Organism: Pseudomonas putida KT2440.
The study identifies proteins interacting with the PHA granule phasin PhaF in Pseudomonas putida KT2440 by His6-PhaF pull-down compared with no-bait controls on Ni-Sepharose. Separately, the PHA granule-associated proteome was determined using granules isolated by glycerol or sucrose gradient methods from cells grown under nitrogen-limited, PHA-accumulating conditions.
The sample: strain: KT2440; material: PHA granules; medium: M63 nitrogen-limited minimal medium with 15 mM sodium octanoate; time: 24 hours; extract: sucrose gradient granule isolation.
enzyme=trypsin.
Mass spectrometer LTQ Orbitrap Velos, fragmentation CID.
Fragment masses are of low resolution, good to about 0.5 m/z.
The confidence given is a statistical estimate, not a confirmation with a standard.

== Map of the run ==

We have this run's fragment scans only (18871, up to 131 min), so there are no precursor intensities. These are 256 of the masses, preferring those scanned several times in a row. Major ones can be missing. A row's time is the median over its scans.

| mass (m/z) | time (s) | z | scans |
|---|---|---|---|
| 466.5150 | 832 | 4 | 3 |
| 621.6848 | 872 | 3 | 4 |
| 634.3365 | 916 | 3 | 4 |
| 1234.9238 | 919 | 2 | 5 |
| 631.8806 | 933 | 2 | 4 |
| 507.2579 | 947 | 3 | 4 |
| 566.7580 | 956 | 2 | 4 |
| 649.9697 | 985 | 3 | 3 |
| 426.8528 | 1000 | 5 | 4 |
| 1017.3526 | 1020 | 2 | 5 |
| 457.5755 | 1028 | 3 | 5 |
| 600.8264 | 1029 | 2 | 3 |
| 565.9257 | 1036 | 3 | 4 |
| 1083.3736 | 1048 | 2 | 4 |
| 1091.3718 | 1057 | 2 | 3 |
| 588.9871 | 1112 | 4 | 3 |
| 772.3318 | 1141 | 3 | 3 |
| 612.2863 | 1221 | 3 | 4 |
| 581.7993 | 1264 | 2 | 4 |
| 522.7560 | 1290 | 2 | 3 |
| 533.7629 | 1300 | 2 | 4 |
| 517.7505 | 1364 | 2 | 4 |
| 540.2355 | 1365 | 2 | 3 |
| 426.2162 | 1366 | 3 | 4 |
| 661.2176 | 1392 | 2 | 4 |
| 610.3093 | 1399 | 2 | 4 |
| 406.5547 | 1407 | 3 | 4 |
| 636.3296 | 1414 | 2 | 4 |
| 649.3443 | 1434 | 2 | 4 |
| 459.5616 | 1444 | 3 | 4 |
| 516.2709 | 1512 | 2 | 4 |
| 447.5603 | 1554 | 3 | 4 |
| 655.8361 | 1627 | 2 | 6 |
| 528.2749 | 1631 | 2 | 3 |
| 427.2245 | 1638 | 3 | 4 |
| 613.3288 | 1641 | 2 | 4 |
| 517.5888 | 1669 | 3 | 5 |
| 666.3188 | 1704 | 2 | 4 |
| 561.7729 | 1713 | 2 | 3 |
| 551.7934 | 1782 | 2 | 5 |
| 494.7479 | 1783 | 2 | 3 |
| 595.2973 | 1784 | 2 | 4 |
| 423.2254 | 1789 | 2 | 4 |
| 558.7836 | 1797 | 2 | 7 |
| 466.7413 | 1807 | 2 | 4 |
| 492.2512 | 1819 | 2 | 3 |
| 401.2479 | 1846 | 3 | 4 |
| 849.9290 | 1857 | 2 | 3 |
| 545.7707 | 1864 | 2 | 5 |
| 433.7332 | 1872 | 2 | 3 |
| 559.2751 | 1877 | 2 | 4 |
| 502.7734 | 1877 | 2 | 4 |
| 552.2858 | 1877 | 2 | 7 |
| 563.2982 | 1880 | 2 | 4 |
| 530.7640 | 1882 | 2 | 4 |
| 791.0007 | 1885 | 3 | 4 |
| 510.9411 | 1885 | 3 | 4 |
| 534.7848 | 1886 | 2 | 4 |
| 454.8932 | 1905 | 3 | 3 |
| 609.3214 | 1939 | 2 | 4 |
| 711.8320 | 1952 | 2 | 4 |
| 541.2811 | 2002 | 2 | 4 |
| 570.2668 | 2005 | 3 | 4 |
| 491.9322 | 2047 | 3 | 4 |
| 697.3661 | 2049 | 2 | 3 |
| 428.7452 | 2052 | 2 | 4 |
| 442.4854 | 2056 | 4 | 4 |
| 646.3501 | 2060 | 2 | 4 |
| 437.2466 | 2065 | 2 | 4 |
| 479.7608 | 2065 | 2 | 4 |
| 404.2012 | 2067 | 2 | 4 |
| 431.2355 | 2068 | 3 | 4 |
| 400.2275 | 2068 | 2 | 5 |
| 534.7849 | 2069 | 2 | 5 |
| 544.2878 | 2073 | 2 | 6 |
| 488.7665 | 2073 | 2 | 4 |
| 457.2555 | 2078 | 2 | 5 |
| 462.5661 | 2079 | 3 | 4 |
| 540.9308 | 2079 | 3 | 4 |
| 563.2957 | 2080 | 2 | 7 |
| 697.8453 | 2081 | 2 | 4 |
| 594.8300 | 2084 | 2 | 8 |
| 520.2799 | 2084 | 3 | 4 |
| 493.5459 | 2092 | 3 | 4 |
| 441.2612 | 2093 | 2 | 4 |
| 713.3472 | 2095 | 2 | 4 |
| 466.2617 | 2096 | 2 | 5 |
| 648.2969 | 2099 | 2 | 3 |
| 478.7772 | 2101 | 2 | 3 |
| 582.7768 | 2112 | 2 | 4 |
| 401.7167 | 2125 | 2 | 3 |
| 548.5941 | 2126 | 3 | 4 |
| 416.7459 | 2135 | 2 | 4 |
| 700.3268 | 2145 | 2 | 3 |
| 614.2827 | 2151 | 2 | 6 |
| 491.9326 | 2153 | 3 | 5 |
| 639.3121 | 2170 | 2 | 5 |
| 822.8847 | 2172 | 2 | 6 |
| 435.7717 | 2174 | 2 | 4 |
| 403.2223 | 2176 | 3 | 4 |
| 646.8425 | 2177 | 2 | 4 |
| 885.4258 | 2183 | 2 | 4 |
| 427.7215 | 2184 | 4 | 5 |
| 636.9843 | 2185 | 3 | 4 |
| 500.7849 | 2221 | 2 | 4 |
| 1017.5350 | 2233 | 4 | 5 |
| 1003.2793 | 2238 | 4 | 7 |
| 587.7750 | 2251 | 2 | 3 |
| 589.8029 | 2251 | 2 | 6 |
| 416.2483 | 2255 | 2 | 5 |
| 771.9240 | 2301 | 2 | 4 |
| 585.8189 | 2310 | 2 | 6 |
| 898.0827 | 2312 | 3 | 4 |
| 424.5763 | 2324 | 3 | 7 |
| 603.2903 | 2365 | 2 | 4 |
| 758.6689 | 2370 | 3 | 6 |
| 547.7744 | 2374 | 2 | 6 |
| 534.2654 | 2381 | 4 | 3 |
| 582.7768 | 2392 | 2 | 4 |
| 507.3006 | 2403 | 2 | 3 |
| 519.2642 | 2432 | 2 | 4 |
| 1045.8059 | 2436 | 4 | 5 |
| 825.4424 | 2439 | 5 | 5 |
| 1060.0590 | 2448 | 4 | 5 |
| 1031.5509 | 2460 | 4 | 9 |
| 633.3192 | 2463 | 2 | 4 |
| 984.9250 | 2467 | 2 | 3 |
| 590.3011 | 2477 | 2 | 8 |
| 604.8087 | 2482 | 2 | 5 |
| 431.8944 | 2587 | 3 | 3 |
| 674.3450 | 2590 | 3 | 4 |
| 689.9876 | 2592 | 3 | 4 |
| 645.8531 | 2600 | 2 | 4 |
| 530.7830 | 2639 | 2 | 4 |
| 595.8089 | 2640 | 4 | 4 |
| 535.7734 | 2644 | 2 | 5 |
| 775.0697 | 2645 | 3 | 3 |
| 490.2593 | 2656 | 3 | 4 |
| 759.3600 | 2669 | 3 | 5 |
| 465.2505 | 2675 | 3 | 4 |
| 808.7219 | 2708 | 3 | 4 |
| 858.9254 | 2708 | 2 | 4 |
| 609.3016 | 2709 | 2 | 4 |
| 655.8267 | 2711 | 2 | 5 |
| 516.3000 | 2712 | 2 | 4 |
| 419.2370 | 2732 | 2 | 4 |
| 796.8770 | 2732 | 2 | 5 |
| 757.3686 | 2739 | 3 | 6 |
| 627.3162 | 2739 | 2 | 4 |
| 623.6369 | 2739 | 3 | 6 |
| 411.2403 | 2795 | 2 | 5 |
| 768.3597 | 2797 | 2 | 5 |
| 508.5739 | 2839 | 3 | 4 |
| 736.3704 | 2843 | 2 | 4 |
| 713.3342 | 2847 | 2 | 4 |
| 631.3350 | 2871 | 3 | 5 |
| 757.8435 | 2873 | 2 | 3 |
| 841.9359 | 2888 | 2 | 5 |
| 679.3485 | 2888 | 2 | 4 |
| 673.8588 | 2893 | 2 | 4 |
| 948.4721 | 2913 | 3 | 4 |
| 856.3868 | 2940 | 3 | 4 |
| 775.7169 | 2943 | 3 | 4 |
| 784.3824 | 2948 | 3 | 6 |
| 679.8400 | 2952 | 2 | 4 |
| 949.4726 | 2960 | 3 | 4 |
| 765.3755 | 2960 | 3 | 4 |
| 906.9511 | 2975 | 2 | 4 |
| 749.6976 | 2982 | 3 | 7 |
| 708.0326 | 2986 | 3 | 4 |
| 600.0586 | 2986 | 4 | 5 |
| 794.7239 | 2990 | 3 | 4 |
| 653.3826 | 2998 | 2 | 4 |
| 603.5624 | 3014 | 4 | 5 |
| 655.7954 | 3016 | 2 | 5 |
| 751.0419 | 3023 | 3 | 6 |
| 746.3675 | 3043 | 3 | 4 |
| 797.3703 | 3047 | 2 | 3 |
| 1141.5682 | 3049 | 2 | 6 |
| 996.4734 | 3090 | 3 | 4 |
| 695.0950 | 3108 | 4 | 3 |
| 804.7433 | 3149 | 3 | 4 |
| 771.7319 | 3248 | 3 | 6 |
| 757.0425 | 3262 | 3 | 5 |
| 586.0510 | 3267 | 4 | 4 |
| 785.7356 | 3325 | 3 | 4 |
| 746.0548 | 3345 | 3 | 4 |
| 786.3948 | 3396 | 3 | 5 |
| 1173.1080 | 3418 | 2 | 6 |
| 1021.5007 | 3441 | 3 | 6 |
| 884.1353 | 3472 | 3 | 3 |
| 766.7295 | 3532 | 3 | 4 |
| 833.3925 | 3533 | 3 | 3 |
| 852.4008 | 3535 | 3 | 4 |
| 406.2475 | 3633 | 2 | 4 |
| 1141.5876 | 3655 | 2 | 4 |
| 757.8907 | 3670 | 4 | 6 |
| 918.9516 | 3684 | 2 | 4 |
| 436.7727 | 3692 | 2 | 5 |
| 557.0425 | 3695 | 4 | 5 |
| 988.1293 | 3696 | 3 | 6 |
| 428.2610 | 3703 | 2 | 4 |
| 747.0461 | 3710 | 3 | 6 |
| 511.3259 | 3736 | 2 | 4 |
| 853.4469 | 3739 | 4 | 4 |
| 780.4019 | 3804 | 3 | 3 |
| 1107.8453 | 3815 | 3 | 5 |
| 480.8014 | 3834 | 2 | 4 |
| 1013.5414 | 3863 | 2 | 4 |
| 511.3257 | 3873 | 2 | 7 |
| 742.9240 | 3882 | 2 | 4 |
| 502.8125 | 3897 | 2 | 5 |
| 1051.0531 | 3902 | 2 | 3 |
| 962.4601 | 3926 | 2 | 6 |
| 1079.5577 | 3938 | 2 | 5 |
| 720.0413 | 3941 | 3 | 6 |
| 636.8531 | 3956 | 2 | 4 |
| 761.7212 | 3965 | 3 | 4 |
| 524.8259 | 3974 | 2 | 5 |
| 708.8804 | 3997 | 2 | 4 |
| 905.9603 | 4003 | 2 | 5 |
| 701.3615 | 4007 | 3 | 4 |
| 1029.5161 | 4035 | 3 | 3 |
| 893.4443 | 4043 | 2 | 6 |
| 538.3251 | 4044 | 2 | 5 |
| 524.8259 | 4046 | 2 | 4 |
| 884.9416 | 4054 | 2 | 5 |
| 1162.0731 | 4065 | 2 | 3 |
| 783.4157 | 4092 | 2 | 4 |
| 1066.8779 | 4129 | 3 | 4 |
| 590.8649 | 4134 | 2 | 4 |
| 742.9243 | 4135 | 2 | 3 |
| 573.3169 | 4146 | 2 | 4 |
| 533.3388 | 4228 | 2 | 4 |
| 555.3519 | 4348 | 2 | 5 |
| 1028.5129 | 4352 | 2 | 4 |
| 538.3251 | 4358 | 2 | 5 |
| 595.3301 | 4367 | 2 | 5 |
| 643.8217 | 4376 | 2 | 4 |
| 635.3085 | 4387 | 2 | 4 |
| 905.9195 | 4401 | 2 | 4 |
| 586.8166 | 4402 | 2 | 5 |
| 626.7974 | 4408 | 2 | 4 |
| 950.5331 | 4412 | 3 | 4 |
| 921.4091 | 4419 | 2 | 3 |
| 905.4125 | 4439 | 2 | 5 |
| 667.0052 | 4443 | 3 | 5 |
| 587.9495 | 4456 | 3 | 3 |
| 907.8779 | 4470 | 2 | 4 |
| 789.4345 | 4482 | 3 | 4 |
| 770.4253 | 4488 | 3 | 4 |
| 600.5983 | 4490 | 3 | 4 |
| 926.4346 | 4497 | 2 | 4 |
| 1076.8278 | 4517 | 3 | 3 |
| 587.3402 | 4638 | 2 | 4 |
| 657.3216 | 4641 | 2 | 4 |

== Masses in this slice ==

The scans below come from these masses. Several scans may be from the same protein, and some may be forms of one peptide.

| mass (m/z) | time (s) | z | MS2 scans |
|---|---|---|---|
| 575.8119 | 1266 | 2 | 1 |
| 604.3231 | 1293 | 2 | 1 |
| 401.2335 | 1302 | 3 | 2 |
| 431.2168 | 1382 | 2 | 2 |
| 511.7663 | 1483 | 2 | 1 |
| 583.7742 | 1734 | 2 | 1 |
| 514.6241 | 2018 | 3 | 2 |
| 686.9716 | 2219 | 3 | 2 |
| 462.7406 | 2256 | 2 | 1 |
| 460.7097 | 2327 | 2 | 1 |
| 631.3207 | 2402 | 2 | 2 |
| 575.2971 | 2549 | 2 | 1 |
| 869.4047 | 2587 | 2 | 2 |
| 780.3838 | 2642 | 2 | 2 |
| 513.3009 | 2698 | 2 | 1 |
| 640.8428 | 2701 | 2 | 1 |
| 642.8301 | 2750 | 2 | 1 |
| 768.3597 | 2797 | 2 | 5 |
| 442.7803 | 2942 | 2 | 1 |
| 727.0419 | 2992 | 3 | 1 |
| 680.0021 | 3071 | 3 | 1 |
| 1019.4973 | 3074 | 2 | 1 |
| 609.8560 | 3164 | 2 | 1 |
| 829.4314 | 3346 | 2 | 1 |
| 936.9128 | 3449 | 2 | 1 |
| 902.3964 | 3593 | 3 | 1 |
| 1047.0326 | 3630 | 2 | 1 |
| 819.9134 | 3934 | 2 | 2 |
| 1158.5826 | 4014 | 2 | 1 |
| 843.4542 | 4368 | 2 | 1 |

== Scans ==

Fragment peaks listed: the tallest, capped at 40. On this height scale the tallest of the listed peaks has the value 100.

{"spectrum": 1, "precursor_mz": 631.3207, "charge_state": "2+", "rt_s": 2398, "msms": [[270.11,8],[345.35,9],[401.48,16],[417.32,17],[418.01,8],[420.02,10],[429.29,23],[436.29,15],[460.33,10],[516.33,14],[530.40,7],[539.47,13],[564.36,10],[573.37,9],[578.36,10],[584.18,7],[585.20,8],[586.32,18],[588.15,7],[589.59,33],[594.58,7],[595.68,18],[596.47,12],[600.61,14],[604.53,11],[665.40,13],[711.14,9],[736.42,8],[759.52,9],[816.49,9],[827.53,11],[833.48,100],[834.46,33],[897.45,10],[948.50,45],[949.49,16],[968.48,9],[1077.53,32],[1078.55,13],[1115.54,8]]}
Annotation: 436.29 (y4), 564.36 (y5 +Q), 665.40 (y6 +T), 736.42 (y7 +A), 833.48 (y8 +P), 417.32 (y8++), 948.50 (y9 +D), 1077.53 (y10 +E), 539.47 (y10++), 429.29 (b4), 897.45 (b9), 968.48 (b10 +A), 1115.54 (b11 +F), 816.49 (y8-NH3), 530.40 (y10-H2O++), 834.46 (y8 iso1), 949.49 (y9 iso1), 1078.55 (y10 iso1)
Rank 1: ALEDPATQAAFK
Confidence: near certain

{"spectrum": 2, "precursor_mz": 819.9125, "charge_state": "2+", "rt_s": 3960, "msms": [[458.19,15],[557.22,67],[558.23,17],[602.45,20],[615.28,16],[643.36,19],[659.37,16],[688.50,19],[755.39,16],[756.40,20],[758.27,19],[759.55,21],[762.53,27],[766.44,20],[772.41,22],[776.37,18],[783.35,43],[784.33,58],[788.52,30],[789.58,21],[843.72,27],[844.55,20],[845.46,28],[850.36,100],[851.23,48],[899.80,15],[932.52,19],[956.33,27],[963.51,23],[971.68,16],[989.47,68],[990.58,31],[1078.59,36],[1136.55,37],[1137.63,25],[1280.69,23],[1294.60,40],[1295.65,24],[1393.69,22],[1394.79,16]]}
Annotation: 602.45 (y5), 788.52 (y6 +W), 845.46 (y7 +G), 932.52 (y8 +S), 989.47 (y9 +G), 1136.55 (y10 +F), 1294.60 (y12 +GT), 1393.69 (y13 +V), 1280.69 (b12), 688.50 (y13-H2O++), 776.37 (b8-H2O), 990.58 (y9 iso1), 1137.63 (y10 iso1), 1295.65 (y12 iso1), 1394.79 (y13 iso1)
Rank 1: [Carbamidomethyl]-TSVGTFGSGWGWLVK
Confidence: toss-up

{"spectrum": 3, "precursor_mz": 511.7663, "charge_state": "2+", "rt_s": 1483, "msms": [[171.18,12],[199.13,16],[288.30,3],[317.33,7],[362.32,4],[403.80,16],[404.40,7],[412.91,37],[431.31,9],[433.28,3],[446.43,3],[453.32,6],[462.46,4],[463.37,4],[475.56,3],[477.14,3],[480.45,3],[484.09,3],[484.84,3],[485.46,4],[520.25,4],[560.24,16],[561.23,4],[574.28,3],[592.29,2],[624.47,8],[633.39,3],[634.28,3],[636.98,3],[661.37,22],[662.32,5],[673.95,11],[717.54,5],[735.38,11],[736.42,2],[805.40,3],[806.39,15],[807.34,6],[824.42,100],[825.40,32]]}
Annotation: 317.33 (y3 +AAR), 431.31 (y4 +N), 560.24 (y5 +E), 661.37 (y6 +T), 824.42 (y7 +Y), 412.91 (y7++), 462.46 (y8++ +V), 199.13 (b2 +VV), 362.32 (b3 +Y), 463.37 (b4 +T), 592.29 (b5 +E), 806.39 (y7-H2O), 403.80 (y7-H2O++), 574.28 (b5-H2O), 171.18 (a2), 561.23 (y5 iso1), 662.32 (y6 iso1), 825.40 (y7 iso1)
Rank 1: VVYTENAAR
Confidence: near certain

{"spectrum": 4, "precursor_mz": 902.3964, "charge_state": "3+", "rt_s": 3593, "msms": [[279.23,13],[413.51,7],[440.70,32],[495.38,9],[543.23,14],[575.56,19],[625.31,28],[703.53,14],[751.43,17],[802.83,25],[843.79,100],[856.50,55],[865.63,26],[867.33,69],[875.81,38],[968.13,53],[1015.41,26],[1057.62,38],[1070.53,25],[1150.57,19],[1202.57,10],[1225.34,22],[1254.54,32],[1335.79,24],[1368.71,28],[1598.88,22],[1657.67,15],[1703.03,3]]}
Annotation: none
Rank 1: unknown

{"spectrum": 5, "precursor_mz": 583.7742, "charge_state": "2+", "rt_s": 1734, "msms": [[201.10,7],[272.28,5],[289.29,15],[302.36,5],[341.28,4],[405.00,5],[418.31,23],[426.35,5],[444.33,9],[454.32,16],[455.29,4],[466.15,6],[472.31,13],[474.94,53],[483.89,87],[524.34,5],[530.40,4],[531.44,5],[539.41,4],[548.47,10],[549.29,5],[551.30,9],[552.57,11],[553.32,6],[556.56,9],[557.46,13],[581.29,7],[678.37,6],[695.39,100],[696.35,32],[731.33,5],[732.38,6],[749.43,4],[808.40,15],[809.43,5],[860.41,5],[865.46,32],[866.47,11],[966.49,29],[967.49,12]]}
Annotation: 289.29 (y2 +NR), 418.31 (y3 +E), 581.29 (y4 +Y), 695.39 (y5 +N), 808.40 (y6 +I), 865.46 (y7 +G), 966.49 (y8 +T), 483.89 (y8++), 548.47 (y9++ +E), 201.10 (b2 +AE), 472.31 (b5 +TGI), 749.43 (b7 +NY), 272.28 (y2-NH3), 678.37 (y5-NH3), 474.94 (y8-H2O++), 539.41 (y9-H2O++), 341.28 (b4-H2O), 454.32 (b5-H2O), 731.33 (b7-H2O), 732.38 (b7-NH3), 860.41 (b8-H2O), 444.33 (a5), 696.35 (y5 iso1), 809.43 (y6 iso1), 866.47 (y7 iso1), 967.49 (y8 iso1)
Rank 1: AETGINYENR
Confidence: near certain

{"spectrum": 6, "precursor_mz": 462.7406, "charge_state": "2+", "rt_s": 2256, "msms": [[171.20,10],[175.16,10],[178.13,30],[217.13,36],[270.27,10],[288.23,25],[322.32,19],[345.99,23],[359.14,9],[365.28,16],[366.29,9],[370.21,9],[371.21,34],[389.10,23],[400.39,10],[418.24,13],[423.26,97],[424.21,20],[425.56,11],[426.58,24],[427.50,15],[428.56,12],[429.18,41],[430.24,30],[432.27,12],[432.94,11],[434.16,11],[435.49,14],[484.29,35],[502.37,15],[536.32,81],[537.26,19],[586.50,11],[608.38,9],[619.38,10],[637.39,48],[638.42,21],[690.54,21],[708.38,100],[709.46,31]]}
Annotation: 175.16 (y1 +R), 322.32 (y2 +F), 423.26 (y3 +T), 536.32 (y4 +L), 637.39 (y5 +T), 708.38 (y6 +A), 217.13 (b2 +TD), 288.23 (b3 +A), 389.10 (b4 +T), 502.37 (b5 +L), 619.38 (y5-H2O), 371.21 (b4-H2O), 484.29 (b5-H2O), 424.21 (y3 iso1), 537.26 (y4 iso1), 638.42 (y5 iso1), 709.46 (y6 iso1)
Rank 1: TDATLTFR
Confidence: near certain

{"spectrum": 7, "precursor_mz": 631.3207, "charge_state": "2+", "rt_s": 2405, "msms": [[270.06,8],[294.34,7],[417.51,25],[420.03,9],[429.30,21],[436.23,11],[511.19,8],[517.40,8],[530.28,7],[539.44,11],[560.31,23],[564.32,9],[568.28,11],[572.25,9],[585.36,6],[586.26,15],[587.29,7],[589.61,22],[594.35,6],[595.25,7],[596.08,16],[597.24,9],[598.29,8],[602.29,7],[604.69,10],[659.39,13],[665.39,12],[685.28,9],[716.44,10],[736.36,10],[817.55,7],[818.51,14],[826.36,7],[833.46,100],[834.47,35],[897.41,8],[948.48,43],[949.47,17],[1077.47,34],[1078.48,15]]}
The same precursor as scan 1 and at about the same time. The peaks in common include that scan's y5, y6, y7, y8, y8++, y9, y10 and y10++.
Annotation: 294.34 (y2 +FK), 436.23 (y4 +AA), 564.32 (y5 +Q), 665.39 (y6 +T), 736.36 (y7 +A), 833.46 (y8 +P), 417.51 (y8++), 948.48 (y9 +D), 1077.47 (y10 +E), 539.44 (y10++), 596.08 (y11++ +L), 429.30 (b4), 826.36 (b8), 897.41 (b9 +A), 530.28 (y10-H2O++), 834.47 (y8 iso1), 949.47 (y9 iso1), 1078.48 (y10 iso1)
Rank 1: ALEDPATQAAFK
Confidence: near certain

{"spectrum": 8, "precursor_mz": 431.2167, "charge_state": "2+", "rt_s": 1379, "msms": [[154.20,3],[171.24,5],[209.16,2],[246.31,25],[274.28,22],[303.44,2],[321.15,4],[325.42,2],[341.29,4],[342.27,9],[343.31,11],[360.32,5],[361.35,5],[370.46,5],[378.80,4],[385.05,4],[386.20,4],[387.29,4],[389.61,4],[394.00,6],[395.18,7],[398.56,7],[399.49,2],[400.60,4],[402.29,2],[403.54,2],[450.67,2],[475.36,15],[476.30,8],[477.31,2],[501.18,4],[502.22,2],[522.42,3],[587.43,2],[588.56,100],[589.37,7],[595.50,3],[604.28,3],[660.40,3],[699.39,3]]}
Annotation: 246.31 (y2 +VK), 360.32 (y3 +N), 475.36 (y4 +D), 588.56 (y5 +I), 274.28 (b2 +[Carbamidomethyl]-SE), 387.29 (b3 +I), 342.27 (y3-H2O), 343.31 (y3-NH3), 699.39 (y6-H2O), 589.37 (y5 iso1)
Rank 1: [Carbamidomethyl]-SEIDNVK
Confidence: toss-up
Other contenders: SE[Carbamidomethyl]IDNVK, long shot
The doubt is over which residue is modified.

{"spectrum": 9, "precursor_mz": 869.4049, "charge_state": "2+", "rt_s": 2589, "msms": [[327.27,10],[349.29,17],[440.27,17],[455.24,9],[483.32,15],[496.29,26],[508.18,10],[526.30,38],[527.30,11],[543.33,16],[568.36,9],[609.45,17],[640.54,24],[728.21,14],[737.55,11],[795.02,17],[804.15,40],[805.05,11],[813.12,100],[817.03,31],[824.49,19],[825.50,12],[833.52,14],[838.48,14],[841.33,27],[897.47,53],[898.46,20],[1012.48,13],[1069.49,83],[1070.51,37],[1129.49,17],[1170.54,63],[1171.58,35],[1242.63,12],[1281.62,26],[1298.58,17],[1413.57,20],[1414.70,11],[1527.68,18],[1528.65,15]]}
Annotation: 349.29 (y3 +TTK), 496.29 (y4 +F), 609.45 (y5 +L), 737.55 (y6 +Q), 897.47 (y7 +C[Carbamidomethyl]), 1012.48 (y8 +D), 1069.49 (y9 +G), 1170.54 (y10 +T), 1298.58 (y11 +Q), 1413.57 (y12 +D), 1527.68 (y13 +N), 813.12 (y14++ +P), 440.27 (b4), 568.36 (b5 +Q), 841.33 (b8 +TGD), 1129.49 (b10 +C[Carbamidomethyl]Q), 1242.63 (b11 +L), 526.30 (y9-H2O++), 1281.62 (y11-NH3), 898.46 (y7 iso1), 1070.51 (y9 iso1), 1171.58 (y10 iso1), 1414.70 (y12 iso1), 1528.65 (y13 iso1)
Rank 1: LPNDQTGDC[Carbamidomethyl]QLFTTK
Confidence: near certain

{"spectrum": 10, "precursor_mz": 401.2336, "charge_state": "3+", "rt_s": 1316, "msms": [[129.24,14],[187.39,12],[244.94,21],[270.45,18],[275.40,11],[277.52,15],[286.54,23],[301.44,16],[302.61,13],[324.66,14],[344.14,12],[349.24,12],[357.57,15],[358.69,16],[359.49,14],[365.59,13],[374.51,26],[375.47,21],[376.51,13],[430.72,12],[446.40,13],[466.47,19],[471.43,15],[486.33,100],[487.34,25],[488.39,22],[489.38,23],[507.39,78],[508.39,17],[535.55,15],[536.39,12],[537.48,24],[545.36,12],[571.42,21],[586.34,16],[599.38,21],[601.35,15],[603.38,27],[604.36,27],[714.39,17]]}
Annotation: 275.40 (y2 +KK), 488.39 (y4 +NV), 244.94 (y4++), 603.38 (y5 +D), 358.69 (y6++ +I), 486.33 (b4), 599.38 (b5 +I), 714.39 (b6 +D), 487.34 (b4 iso1)
Rank 1: LRSEIDNVKK
Confidence: near certain

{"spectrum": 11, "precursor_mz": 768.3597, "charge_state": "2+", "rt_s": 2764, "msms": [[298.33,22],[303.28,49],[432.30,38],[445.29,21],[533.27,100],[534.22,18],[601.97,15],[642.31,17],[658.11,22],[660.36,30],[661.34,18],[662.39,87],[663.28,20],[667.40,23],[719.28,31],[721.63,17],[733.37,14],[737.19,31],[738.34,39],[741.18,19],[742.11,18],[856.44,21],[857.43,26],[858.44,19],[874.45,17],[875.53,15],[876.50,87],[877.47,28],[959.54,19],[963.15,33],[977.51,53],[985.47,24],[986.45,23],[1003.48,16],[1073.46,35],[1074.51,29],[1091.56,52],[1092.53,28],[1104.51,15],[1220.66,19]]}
Annotation: 432.30 (y3 +E[Carbamidomethyl]AR), 533.27 (y4 +T), 662.39 (y5 +E), 876.50 (y7 +LT), 977.51 (y8 +T), 1091.56 (y9 +N), 1220.66 (y10 +E), 667.40 (y11++ +L), 445.29 (b4), 660.36 (b6 +NT), 874.45 (b8 +LT), 1003.48 (b9 +E), 1104.51 (b10 +T), 959.54 (y8-H2O), 601.97 (y10-H2O++), 298.33 (b3-H2O), 642.31 (b6-H2O), 856.44 (b8-H2O), 857.43 (b8-NH3), 985.47 (b9-H2O), 534.22 (y4 iso1), 663.28 (y5 iso1), 877.47 (y7 iso1), 1092.53 (y9 iso1)
Rank 1: DSLENTLTETE[Carbamidomethyl]AR
Confidence: likely

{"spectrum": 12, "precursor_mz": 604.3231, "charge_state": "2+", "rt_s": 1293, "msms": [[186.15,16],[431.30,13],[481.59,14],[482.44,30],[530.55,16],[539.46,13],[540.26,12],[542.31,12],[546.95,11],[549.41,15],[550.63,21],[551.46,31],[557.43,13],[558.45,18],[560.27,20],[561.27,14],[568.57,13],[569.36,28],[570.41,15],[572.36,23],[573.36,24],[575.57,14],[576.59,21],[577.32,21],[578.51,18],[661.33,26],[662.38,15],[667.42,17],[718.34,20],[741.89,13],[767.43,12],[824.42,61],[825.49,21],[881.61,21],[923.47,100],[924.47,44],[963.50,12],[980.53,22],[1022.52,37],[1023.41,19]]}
Relative to scan 3, the neutral mass is about 185.11 Da heavier. Shared peaks include scan 3's y4, y5, y6 and y7.
Annotation: 431.30 (y4), 560.27 (y5 +E), 661.33 (y6 +T), 824.42 (y7 +Y), 923.47 (y8 +V), 1022.52 (y9 +V), 186.15 (b1 +[Carbamidomethyl]-K), 542.31 (y5-H2O), 825.49 (y7 iso1), 924.47 (y8 iso1), 1023.41 (y9 iso1)
Rank 1: [Carbamidomethyl]-KVVYTENAAR
Confidence: likely
Other contenders: K[Carbamidomethyl]VVYTENAAR, long shot
The doubt is over which residue is modified.

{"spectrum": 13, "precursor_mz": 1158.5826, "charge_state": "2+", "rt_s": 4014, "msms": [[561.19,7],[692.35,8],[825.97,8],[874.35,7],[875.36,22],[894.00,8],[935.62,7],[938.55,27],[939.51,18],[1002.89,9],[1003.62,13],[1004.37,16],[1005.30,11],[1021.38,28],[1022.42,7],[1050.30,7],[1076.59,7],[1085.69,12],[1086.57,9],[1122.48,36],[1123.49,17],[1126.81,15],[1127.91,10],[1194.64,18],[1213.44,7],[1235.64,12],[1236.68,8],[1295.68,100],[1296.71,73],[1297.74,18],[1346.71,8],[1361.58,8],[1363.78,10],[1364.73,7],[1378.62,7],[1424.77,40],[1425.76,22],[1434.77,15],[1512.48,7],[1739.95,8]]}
Annotation: 692.35 (y6), 1021.38 (y9 +SEI), 1122.48 (y10 +T), 1235.64 (y11 +L), 1363.78 (y12 +Q), 1434.77 (y13 +A), 1194.64 (b13), 1295.68 (b14 +T), 1739.95 (b18), 1004.37 (y9-NH3), 1346.71 (y12-NH3), 935.62 (b11-H2O), 1005.30 (y9-NH3 iso1), 1022.42 (y9 iso1), 1123.49 (y10 iso1), 1236.68 (y11 iso1), 1296.71 (b14 iso1)
Rank 1: AAIGAAEAQVAQLTSEIDDSSLR
Confidence: very likely

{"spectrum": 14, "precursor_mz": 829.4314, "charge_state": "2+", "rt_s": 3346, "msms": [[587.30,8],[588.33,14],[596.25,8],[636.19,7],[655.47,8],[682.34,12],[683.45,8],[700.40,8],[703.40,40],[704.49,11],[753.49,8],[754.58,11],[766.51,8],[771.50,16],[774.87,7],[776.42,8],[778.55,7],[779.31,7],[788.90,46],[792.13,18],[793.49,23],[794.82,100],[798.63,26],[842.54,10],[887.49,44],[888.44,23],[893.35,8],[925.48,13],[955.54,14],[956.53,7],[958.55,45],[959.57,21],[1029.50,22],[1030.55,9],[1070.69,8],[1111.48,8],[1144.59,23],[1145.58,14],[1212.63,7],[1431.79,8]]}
Annotation: 588.33 (y6), 703.40 (y7 +D), 887.49 (y9 +AI), 958.55 (y10 +A), 1029.50 (y11 +A), 1144.59 (y12 +D), 1431.79 (y15 +DTA), 700.40 (b7), 771.50 (b8 +A), 842.54 (b9 +A), 955.54 (b10 +I), 1070.69 (b11 +D), 1212.63 (b13 +AA), 682.34 (b7-H2O), 753.49 (b8-H2O), 704.49 (y7 iso1), 888.44 (y9 iso1), 956.53 (b10 iso1), 959.57 (y10 iso1), 1030.55 (y11 iso1), 1145.58 (y12 iso1)
Rank 1: LLDTADAAAIDAAADLK
Confidence: near certain

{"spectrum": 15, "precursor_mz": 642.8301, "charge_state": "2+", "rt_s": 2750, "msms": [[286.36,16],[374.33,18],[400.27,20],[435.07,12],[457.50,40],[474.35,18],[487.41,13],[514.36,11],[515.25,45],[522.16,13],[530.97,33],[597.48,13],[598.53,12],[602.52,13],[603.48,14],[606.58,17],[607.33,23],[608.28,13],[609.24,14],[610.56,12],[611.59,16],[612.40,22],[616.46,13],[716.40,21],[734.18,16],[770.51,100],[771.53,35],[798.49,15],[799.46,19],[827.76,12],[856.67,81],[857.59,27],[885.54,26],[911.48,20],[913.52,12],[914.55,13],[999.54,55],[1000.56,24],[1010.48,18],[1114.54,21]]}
Annotation: 374.33 (y3 +VQK), 487.41 (y4 +L), 770.51 (y6 +PW), 885.54 (y7 +D), 999.54 (y8 +N), 1114.54 (y9 +D), 400.27 (b3 +[Carbamidomethyl]-IDN), 515.25 (b4 +D), 612.40 (b5 +P), 798.49 (b6 +W), 911.48 (b7 +L), 1010.48 (b8 +V), 771.53 (y6 iso1), 1000.56 (y8 iso1)
Rank 1: [Carbamidomethyl]-IDNDPWLVQK
Confidence: very likely

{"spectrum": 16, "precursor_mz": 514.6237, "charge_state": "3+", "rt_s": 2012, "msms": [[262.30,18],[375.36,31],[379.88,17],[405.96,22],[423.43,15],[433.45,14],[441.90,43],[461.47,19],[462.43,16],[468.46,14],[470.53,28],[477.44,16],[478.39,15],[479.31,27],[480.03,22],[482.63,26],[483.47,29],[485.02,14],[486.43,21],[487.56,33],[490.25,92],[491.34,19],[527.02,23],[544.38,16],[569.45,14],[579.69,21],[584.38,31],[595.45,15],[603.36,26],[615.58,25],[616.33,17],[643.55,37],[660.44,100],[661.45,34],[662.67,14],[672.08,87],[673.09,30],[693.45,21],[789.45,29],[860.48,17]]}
Annotation: 262.30 (y2 +SR), 375.36 (y3 +I), 490.25 (y4 +D), 603.36 (y5 +L), 660.44 (y6 +G), 789.45 (y7 +E), 860.48 (y8 +A), 643.55 (y12++), 595.45 (b5), 441.90 (b8++ +SAE), 470.53 (b9++ +G), 527.02 (b10++ +L), 584.38 (b11++ +D), 461.47 (b9-H2O++), 491.34 (y4 iso1), 661.45 (y6 iso1)
Rank 1: KKPQISAEGLDISR
Confidence: near certain

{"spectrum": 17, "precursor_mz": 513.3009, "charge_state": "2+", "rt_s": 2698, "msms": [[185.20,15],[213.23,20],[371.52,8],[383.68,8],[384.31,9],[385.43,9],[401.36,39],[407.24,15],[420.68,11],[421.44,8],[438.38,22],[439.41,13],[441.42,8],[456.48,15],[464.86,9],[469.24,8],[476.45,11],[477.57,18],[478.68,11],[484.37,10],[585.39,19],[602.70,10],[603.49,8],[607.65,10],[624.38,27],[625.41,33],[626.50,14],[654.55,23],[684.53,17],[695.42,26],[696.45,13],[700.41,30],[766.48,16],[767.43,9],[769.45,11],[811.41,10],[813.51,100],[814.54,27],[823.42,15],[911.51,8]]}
Annotation: 401.36 (y3 +PER), 585.39 (y5 +AL), 700.41 (y6 +D), 813.51 (y7 +L), 407.24 (y7++), 213.23 (b2 +IV), 441.42 (b4 +LD), 625.41 (b6 +AL), 185.20 (a2), 484.37 (a5), 626.50 (b6 iso1), 814.54 (y7 iso1)
Rank 1: IVLDALPER
Confidence: near certain

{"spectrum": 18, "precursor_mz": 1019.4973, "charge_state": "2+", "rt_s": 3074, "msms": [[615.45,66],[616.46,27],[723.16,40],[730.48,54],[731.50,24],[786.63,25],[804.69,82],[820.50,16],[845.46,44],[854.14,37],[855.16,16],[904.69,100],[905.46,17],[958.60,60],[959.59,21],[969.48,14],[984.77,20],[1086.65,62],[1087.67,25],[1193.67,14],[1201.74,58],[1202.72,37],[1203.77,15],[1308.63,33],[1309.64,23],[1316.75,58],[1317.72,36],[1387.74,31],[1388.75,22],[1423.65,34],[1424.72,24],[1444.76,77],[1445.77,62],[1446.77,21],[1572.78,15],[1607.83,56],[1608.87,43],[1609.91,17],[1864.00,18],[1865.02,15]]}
Annotation: 615.45 (y5), 730.48 (y6 +D), 845.46 (y7 +D), 958.60 (y8 +L), 1086.65 (y9 +K), 1201.74 (y10 +D), 1316.75 (y11 +D), 1387.74 (y12 +A), 1444.76 (y13 +G), 723.16 (y13++), 1607.83 (y14 +Y), 804.69 (y14++), 854.14 (y15++ +V), 904.69 (y16++ +T), 1193.67 (b11), 1308.63 (b12 +D), 1423.65 (b13 +D), 1864.00 (b17), 616.46 (y5 iso1), 731.50 (y6 iso1), 959.59 (y8 iso1), 1087.67 (y9 iso1), 1202.72 (y10 iso1), 1309.64 (b12 iso1), 1317.72 (y11 iso1), 1388.75 (y12 iso1), 1424.72 (b13 iso1), 1445.77 (y13 iso1), 1608.87 (y14 iso1), 1865.02 (b17 iso1)
Rank 1: TETVYGADDKLDDVILDR
Confidence: near certain

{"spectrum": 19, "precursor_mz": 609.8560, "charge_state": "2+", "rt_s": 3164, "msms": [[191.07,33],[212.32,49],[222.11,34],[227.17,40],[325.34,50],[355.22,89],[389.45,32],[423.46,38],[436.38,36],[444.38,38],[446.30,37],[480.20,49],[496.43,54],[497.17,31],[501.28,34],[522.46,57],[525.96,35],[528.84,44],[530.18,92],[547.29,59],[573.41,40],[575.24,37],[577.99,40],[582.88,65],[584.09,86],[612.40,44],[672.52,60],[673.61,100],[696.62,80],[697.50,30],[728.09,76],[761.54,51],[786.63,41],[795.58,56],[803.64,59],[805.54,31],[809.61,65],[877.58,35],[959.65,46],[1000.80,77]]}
Annotation: 389.45 (y3 +ELK), 573.41 (y5 +AL), 672.52 (y6 +V), 1000.80 (y9 +SQI), 547.29 (b5), 959.65 (b9), 191.07 (a2)
Rank 1: FASQIVALELK
Confidence: likely

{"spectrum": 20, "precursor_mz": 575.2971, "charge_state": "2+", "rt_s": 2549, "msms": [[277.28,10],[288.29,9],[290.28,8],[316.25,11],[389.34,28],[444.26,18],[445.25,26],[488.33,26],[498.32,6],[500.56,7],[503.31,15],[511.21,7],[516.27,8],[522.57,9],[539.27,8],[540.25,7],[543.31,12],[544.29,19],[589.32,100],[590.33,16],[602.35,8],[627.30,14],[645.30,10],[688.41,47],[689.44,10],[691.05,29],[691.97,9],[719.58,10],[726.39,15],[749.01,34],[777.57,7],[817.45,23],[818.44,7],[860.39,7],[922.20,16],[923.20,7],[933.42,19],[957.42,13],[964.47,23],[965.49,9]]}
Annotation: 290.28 (y2 +DR), 389.34 (y3 +V), 488.33 (y4 +V), 589.32 (y5 +T), 688.41 (y6 +V), 817.45 (y7 +E), 964.47 (y8 +F), 511.21 (y9++ +G), 860.39 (b8), 316.25 (b3-NH3), 444.26 (b4-H2O), 445.25 (b4-NH3), 543.31 (b5-H2O), 544.29 (b5-NH3), 645.30 (b6-NH3), 957.42 (b9-H2O), 590.33 (y5 iso1), 689.44 (y6 iso1), 818.44 (y7 iso1), 965.49 (y8 iso1)
Rank 1: QGFEVTVVDR
Confidence: near certain

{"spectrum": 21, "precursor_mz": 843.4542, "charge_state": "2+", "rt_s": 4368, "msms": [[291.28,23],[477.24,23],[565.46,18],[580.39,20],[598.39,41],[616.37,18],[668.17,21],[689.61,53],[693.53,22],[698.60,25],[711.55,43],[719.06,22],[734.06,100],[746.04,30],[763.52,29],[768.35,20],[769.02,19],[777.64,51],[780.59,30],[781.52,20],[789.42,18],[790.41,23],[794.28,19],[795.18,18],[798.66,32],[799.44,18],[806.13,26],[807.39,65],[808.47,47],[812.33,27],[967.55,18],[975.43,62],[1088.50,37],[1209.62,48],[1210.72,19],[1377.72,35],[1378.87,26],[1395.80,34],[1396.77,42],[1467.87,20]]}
Annotation: 291.28 (y3 +ASN), 477.24 (y5 +SV), 975.43 (y9), 1088.50 (y10 +L), 598.39 (b6), 711.55 (b7 +L), 967.55 (b9 +QQ), 1209.62 (b11 +LE), 1395.80 (b13 +SV), 580.39 (b6-H2O), 693.53 (b7-H2O), 1377.72 (b13-H2O), 1210.72 (b11 iso1), 1378.87 (b13-H2O iso1)
Rank 1: TQAALLLQQLESVASN
Confidence: very likely

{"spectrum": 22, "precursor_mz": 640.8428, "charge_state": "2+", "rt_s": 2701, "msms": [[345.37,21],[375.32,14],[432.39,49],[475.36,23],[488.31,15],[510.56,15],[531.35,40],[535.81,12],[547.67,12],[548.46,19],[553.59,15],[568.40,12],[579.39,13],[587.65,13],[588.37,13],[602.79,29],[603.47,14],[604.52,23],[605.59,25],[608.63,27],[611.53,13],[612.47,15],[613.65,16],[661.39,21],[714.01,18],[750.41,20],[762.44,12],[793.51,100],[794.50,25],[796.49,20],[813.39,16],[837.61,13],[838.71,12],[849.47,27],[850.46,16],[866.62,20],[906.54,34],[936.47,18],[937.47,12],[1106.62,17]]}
Annotation: 345.37 (y3 +AVR), 432.39 (y4 +S), 531.35 (y5 +V), 793.51 (y7 +YV), 906.54 (y8 +I), 375.32 (b4), 488.31 (b5 +I), 750.41 (b7 +YV), 849.47 (b8 +V), 936.47 (b9 +S), 612.47 (y6-H2O), 1106.62 (y10 or b11), 794.50 (y7 iso1), 850.46 (b8 iso1), 937.47 (b9 iso1)
Rank 1: SSAEIYVVSAVR
Confidence: near certain

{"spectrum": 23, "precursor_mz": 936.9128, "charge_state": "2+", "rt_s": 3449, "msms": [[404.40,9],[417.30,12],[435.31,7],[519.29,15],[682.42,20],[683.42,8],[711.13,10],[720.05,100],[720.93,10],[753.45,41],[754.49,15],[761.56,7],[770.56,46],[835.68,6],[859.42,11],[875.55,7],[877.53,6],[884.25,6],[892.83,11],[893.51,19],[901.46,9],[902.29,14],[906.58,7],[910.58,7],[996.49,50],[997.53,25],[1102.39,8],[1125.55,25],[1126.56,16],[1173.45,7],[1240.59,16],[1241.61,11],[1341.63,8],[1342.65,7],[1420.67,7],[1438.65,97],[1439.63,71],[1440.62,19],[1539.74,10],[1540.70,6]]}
Annotation: 404.40 (y4), 519.29 (y5 +D), 682.42 (y6 +Y), 753.45 (y7 +A), 996.49 (y9 +GW), 1125.55 (y10 +E), 1240.59 (y11 +D), 1341.63 (y12 +T), 1438.65 (y13 +P), 720.05 (y13++), 1539.74 (y14 +T), 770.56 (y14++), 435.31 (b4), 877.53 (b8), 1420.67 (y13-H2O), 761.56 (y14-H2O++), 417.30 (b4-H2O), 859.42 (b8-H2O), 1102.39 (b10-H2O), 1173.45 (b11-H2O), 683.42 (y6 iso1), 754.49 (y7 iso1), 997.53 (y9 iso1), 1126.56 (y10 iso1), 1241.61 (y11 iso1), 1342.65 (y12 iso1), 1439.63 (y13 iso1), 1540.70 (y14 iso1)
Rank 1: EGFTPTDEGWAYDLSGK
Confidence: near certain

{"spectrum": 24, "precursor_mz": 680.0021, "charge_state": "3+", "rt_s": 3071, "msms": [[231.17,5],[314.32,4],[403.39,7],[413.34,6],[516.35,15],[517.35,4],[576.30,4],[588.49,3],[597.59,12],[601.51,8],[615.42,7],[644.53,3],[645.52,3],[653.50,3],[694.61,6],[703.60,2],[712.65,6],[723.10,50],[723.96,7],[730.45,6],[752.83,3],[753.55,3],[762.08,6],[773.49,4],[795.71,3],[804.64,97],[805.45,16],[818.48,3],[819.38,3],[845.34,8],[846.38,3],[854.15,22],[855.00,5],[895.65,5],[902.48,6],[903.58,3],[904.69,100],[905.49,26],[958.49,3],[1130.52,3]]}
Same neutral mass as scan 18, in a different charge state and at about the same time. Recurring here: that scan's y5, y6, y8, y13++, y14++, y15++ and y16++.
Annotation: 516.35 (y4), 615.42 (y5 +V), 730.45 (y6 +D), 958.49 (y8 +LD), 601.51 (y10++ +DK), 694.61 (y12++ +AD), 723.10 (y13++ +G), 804.64 (y14++ +Y), 854.15 (y15++ +V), 904.69 (y16++ +T), 231.17 (b2 +TE), 762.08 (b14++), 818.48 (b15++ +I), 576.30 (b5-H2O), 752.83 (b14-H2O++), 597.59 (b11++ or y16-H2O+++), 517.35 (y4 iso1)
Rank 1: TETVYGADDKLDDVILDR
Confidence: near certain

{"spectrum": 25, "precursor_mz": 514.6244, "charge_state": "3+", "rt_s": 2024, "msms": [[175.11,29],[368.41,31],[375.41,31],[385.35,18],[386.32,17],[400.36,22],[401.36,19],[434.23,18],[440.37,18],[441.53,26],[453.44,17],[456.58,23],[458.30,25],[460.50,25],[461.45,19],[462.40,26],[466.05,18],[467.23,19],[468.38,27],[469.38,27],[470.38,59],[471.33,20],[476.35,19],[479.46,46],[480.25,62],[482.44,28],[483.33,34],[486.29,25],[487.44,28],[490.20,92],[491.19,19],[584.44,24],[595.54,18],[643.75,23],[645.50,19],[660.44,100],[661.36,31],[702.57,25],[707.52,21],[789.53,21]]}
Same precursor as scan 16 and at about the same time. The peaks in common include scan 16's b5, b9++, b11++, y3, y4, y6, y7 and y12++.
Annotation: 175.11 (y1 +R), 375.41 (y3 +IS), 490.20 (y4 +D), 660.44 (y6 +GL), 789.53 (y7 +E), 643.75 (y12++), 707.52 (y13++ +K), 482.44 (b4), 595.54 (b5 +I), 470.38 (b9++), 584.44 (b11++ +LD), 368.41 (b7-H2O++), 491.19 (y4 iso1), 661.36 (y6 iso1)
Rank 1: KKPQISAEGLDISR
Confidence: near certain

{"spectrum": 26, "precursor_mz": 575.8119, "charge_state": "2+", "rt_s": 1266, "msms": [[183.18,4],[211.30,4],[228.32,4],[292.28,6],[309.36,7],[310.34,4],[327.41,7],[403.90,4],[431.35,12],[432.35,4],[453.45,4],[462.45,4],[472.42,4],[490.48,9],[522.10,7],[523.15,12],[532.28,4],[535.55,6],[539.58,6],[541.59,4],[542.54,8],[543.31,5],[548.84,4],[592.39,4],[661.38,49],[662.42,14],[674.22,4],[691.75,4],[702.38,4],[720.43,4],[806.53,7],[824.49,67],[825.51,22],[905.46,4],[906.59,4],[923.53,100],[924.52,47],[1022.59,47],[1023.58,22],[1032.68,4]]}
Relative to scan 3, the neutral mass is about 128.09 Da heavier. Shared peaks include that scan's y4, y6 and y7. Shifted by that mass: scan 3's b2 to 327.41 (b3 here), b3 to 490.48 (b4 here), b5 to 720.43 (b6 here).
Annotation: 431.35 (y4), 661.38 (y6 +TE), 824.49 (y7 +Y), 923.53 (y8 +V), 1022.59 (y9 +V), 327.41 (b3 +KVV), 490.48 (b4 +Y), 720.43 (b6 +TE), 211.30 (b2-NH3), 309.36 (b3-H2O), 472.42 (b4-H2O), 702.38 (b6-H2O), 432.35 (y4 iso1), 662.42 (y6 iso1), 825.51 (y7 iso1), 924.52 (y8 iso1), 1023.58 (y9 iso1)
Rank 1: KVVYTENAAR
Confidence: near certain

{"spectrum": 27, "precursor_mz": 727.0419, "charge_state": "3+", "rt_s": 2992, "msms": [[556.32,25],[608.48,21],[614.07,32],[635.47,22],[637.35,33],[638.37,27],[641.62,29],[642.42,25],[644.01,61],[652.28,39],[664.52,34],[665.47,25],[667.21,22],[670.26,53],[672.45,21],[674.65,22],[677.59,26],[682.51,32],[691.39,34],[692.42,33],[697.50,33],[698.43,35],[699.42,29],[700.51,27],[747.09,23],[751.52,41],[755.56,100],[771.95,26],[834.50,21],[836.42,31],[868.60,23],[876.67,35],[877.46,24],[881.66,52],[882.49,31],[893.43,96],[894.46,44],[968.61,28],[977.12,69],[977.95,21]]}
Annotation: 637.35 (y6), 836.42 (y8 +QA), 893.43 (y9 +G), 677.59 (y14++), 755.56 (y16++ +VG), 977.12 (y21++), 670.26 (b7), 608.48 (b13++), 644.01 (b14++ +A), 672.45 (b15++ +G), 771.95 (b17++ +QA), 894.46 (y9 iso1)
Rank 1: IISIGSVVGAM[Oxidation]GNAGQANYAAAK
Confidence: very likely

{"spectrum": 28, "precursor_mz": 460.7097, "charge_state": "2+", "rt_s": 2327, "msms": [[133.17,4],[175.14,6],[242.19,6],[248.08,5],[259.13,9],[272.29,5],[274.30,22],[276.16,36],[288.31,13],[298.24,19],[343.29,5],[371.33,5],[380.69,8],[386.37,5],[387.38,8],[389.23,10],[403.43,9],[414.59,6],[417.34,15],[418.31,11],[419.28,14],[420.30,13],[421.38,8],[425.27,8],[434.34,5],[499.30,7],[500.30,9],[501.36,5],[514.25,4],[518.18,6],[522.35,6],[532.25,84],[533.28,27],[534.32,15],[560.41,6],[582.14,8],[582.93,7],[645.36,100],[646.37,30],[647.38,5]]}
Annotation: 175.14 (y1 +R), 288.31 (y2 +L), 417.34 (y3 +E), 532.25 (y4 +D), 645.36 (y5 +L), 403.43 (y6++ +C[Carbamidomethyl]), 276.16 (b2 +DC[Carbamidomethyl]), 389.23 (b3 +L), 514.25 (y4-H2O), 259.13 (b2-NH3), 371.33 (b3-H2O), 248.08 (a2), 533.28 (y4 iso1), 646.37 (y5 iso1)
Rank 1: DC[Carbamidomethyl]LDELR
Confidence: near certain

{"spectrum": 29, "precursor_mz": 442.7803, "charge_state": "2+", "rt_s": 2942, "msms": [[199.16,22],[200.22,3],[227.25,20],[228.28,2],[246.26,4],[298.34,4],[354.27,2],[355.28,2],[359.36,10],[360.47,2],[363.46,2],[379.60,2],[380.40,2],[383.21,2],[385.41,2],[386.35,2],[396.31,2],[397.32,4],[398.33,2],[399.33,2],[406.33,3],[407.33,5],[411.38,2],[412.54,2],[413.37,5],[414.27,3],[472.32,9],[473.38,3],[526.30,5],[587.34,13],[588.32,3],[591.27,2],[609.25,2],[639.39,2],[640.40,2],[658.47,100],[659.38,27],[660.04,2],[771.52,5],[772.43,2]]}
Annotation: 246.26 (y2 +AR), 359.36 (y3 +I), 472.32 (y4 +L), 587.34 (y5 +D), 658.47 (y6 +A), 771.52 (y7 +L), 227.25 (b2 +LL), 298.34 (b3 +A), 413.37 (b4 +D), 526.30 (b5 +L), 639.39 (b6 +I), 199.16 (a2), 360.47 (y3 iso1), 473.38 (y4 iso1), 588.32 (y5 iso1), 659.38 (y6 iso1), 772.43 (y7 iso1)
Rank 1: LLADLIAR
Confidence: near certain

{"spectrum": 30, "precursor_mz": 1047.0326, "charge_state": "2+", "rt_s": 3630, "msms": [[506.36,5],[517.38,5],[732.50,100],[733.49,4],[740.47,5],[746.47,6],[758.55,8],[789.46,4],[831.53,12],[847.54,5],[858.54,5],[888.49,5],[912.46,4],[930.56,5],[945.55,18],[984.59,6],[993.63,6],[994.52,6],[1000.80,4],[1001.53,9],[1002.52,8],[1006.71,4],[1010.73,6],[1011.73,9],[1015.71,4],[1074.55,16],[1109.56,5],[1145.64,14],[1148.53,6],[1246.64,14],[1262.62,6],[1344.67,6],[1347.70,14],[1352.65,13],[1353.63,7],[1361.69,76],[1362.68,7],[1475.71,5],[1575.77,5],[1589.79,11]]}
Annotation: none
Rank 1: unknown

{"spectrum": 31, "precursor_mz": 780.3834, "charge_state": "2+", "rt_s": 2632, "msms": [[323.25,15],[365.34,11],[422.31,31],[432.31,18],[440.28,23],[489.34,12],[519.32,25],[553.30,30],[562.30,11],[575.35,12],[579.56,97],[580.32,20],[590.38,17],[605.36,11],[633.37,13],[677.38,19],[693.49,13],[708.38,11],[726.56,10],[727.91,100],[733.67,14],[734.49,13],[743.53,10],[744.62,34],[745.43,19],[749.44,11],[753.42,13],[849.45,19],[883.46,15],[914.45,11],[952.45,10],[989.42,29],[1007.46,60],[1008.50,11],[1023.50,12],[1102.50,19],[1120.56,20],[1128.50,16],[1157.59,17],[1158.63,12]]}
Annotation: 432.31 (y4), 519.32 (y5 +S), 590.38 (y6 +A), 677.38 (y7 +S), 849.45 (y9 +AT), 1007.46 (y11 +GT), 1120.56 (y12 +I), 440.28 (b5), 553.30 (b6 +I), 883.46 (b10), 1128.50 (b13 +SAS), 323.25 (b4-H2O), 422.31 (b5-H2O), 693.49 (b8-H2O), 952.45 (b11-H2O), 1023.50 (b12-H2O), 1157.59 (a14), 1008.50 (y11 iso1)
Rank 1: [Gln->pyro-Glu]-QGATVIGTATSASGAER
Confidence: very likely

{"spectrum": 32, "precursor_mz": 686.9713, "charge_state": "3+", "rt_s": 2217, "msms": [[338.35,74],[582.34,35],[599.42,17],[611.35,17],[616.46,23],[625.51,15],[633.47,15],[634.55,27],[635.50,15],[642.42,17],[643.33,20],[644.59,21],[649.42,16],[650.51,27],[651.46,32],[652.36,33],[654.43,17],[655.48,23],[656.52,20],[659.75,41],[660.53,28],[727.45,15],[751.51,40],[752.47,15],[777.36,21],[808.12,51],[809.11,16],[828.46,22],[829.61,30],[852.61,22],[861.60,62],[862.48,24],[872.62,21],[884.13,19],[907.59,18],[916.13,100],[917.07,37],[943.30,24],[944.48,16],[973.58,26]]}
Annotation: 338.35 (y2 +YR), 582.34 (y4 +ED), 828.46 (y6 +M[Oxidation]V), 751.51 (y11++), 808.12 (y12++ +L), 872.62 (y13++ +E), 916.13 (y14++ +S), 611.35 (y14+++), 973.58 (y15++ +D), 616.46 (b10++), 861.60 (b14++), 852.61 (b14-H2O++), 943.30 (y7 or b15++)
Rank 1: LDSELK[Carbamidomethyl]NMQDM[Oxidation]VEDYR
Confidence: long shot
Other contenders: LDSELKNM[Carbamidomethyl]QDM[Oxidation]VEDYR, long shot; LDSELKNMQD[Carbamidomethyl]M[Oxidation]VEDYR, long shot
The doubt is over which residue is modified.

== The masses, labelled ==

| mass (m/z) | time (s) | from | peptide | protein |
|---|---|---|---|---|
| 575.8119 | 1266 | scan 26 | KVVYTENAAR | efp |
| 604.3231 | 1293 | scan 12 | [Carbamidomethyl]-KVVYTENAAR (site uncertain) | efp |
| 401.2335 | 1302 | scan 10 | LRSEIDNVKK | KRT1 of Homo sapiens (or a close relative), a contaminant |
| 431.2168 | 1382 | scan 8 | [Carbamidomethyl]-SEIDNVK (uncertain) | KRT1 of Homo sapiens (or a close relative), a contaminant, if the peptide is right |
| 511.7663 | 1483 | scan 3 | VVYTENAAR | efp |
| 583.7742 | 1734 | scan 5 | AETGINYENR | dadA2 (or a close relative) |
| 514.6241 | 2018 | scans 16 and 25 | KKPQISAEGLDISR | dadA2 (or a close relative) |
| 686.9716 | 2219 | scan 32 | LDSELK[Carbamidomethyl]NMQDM[Oxidation]VEDYR (only a guess) | KRT1 of Homo sapiens (or a close relative), a contaminant, if the peptide is right |
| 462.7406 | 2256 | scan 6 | TDATLTFR | Tim44-like domain-containing protein (Q88C30) |
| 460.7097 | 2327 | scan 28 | DC[Carbamidomethyl]LDELR | dadA2 (or a close relative) |
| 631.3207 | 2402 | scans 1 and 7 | ALEDPATQAAFK | DUF4174 domain-containing protein (Q88K95) |
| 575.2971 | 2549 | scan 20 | QGFEVTVVDR | dadA2 (or a close relative) |
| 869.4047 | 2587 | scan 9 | LPNDQTGDC[Carbamidomethyl]QLFTTK | dadA2 (or a close relative) |
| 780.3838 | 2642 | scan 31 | [Gln->pyro-Glu]-QGATVIGTATSASGAER | fabG |
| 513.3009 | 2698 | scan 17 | IVLDALPER | yhiI |
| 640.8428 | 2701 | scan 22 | SSAEIYVVSAVR | bktB |
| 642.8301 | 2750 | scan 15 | [Carbamidomethyl]-IDNDPWLVQK | efp |
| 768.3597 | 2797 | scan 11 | DSLENTLTETE[Carbamidomethyl]AR (uncertain) | - |
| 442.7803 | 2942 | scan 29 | LLADLIAR | dadA2 (or a close relative) |
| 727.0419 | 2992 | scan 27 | IISIGSVVGAM[Oxidation]GNAGQANYAAAK | fabG |
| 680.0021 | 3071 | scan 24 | TETVYGADDKLDDVILDR | efp |
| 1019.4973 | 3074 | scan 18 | TETVYGADDKLDDVILDR | efp |
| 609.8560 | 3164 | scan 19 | FASQIVALELK (uncertain) | bktB, if the peptide is right |
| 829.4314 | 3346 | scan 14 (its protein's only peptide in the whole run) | LLDTADAAAIDAAADLK | DUF1993 domain-containing protein (A0A140FW85) (rests on one peptide) |
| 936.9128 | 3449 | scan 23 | EGFTPTDEGWAYDLSGK | OmpA family protein (Q88DZ9) |
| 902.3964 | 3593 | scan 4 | not assigned | - |
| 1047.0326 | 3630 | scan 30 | not assigned | - |
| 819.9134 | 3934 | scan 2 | [Carbamidomethyl]-TSVGTFGSGWGWLVK (only a guess) | sodB, if the peptide is right |
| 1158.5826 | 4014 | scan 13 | AAIGAAEAQVAQLTSEIDDSSLR | yhiI |
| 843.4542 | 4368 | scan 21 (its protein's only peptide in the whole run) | TQAALLLQQLESVASN | DNA-binding response regulator (Q88MD8) (rests on one peptide) |

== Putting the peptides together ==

- Scans 3, 12, 15, 18, 24 and 26: 4 peptides of Elongation factor P (efp, Q88LS0). These scans cover residues 15-24, 50-67 and 134-143 of its 189 residues.
- Scans 5, 9, 16, 20, 25, 28 and 29: 6 peptides of D-amino acid dehydrogenase 2 (dadA2, Q88CB1). These scans cover residues 22-31, 117-133, 192-206 and 394-415 of its 434 residues. Each could also come from a close relative.
- Scans 13 and 17: 2 peptides of Translation-related protein (yhiI, Q88CH5). These scans cover residues 166-188 and 243-251 of its 319 residues.
- Scans 27 and 31: 2 peptides of 3-oxoacyl-[acyl-carrier-protein] reductase (fabG, Q88LL6). These scans cover residues 28-44 and 136-158 of its 246 residues.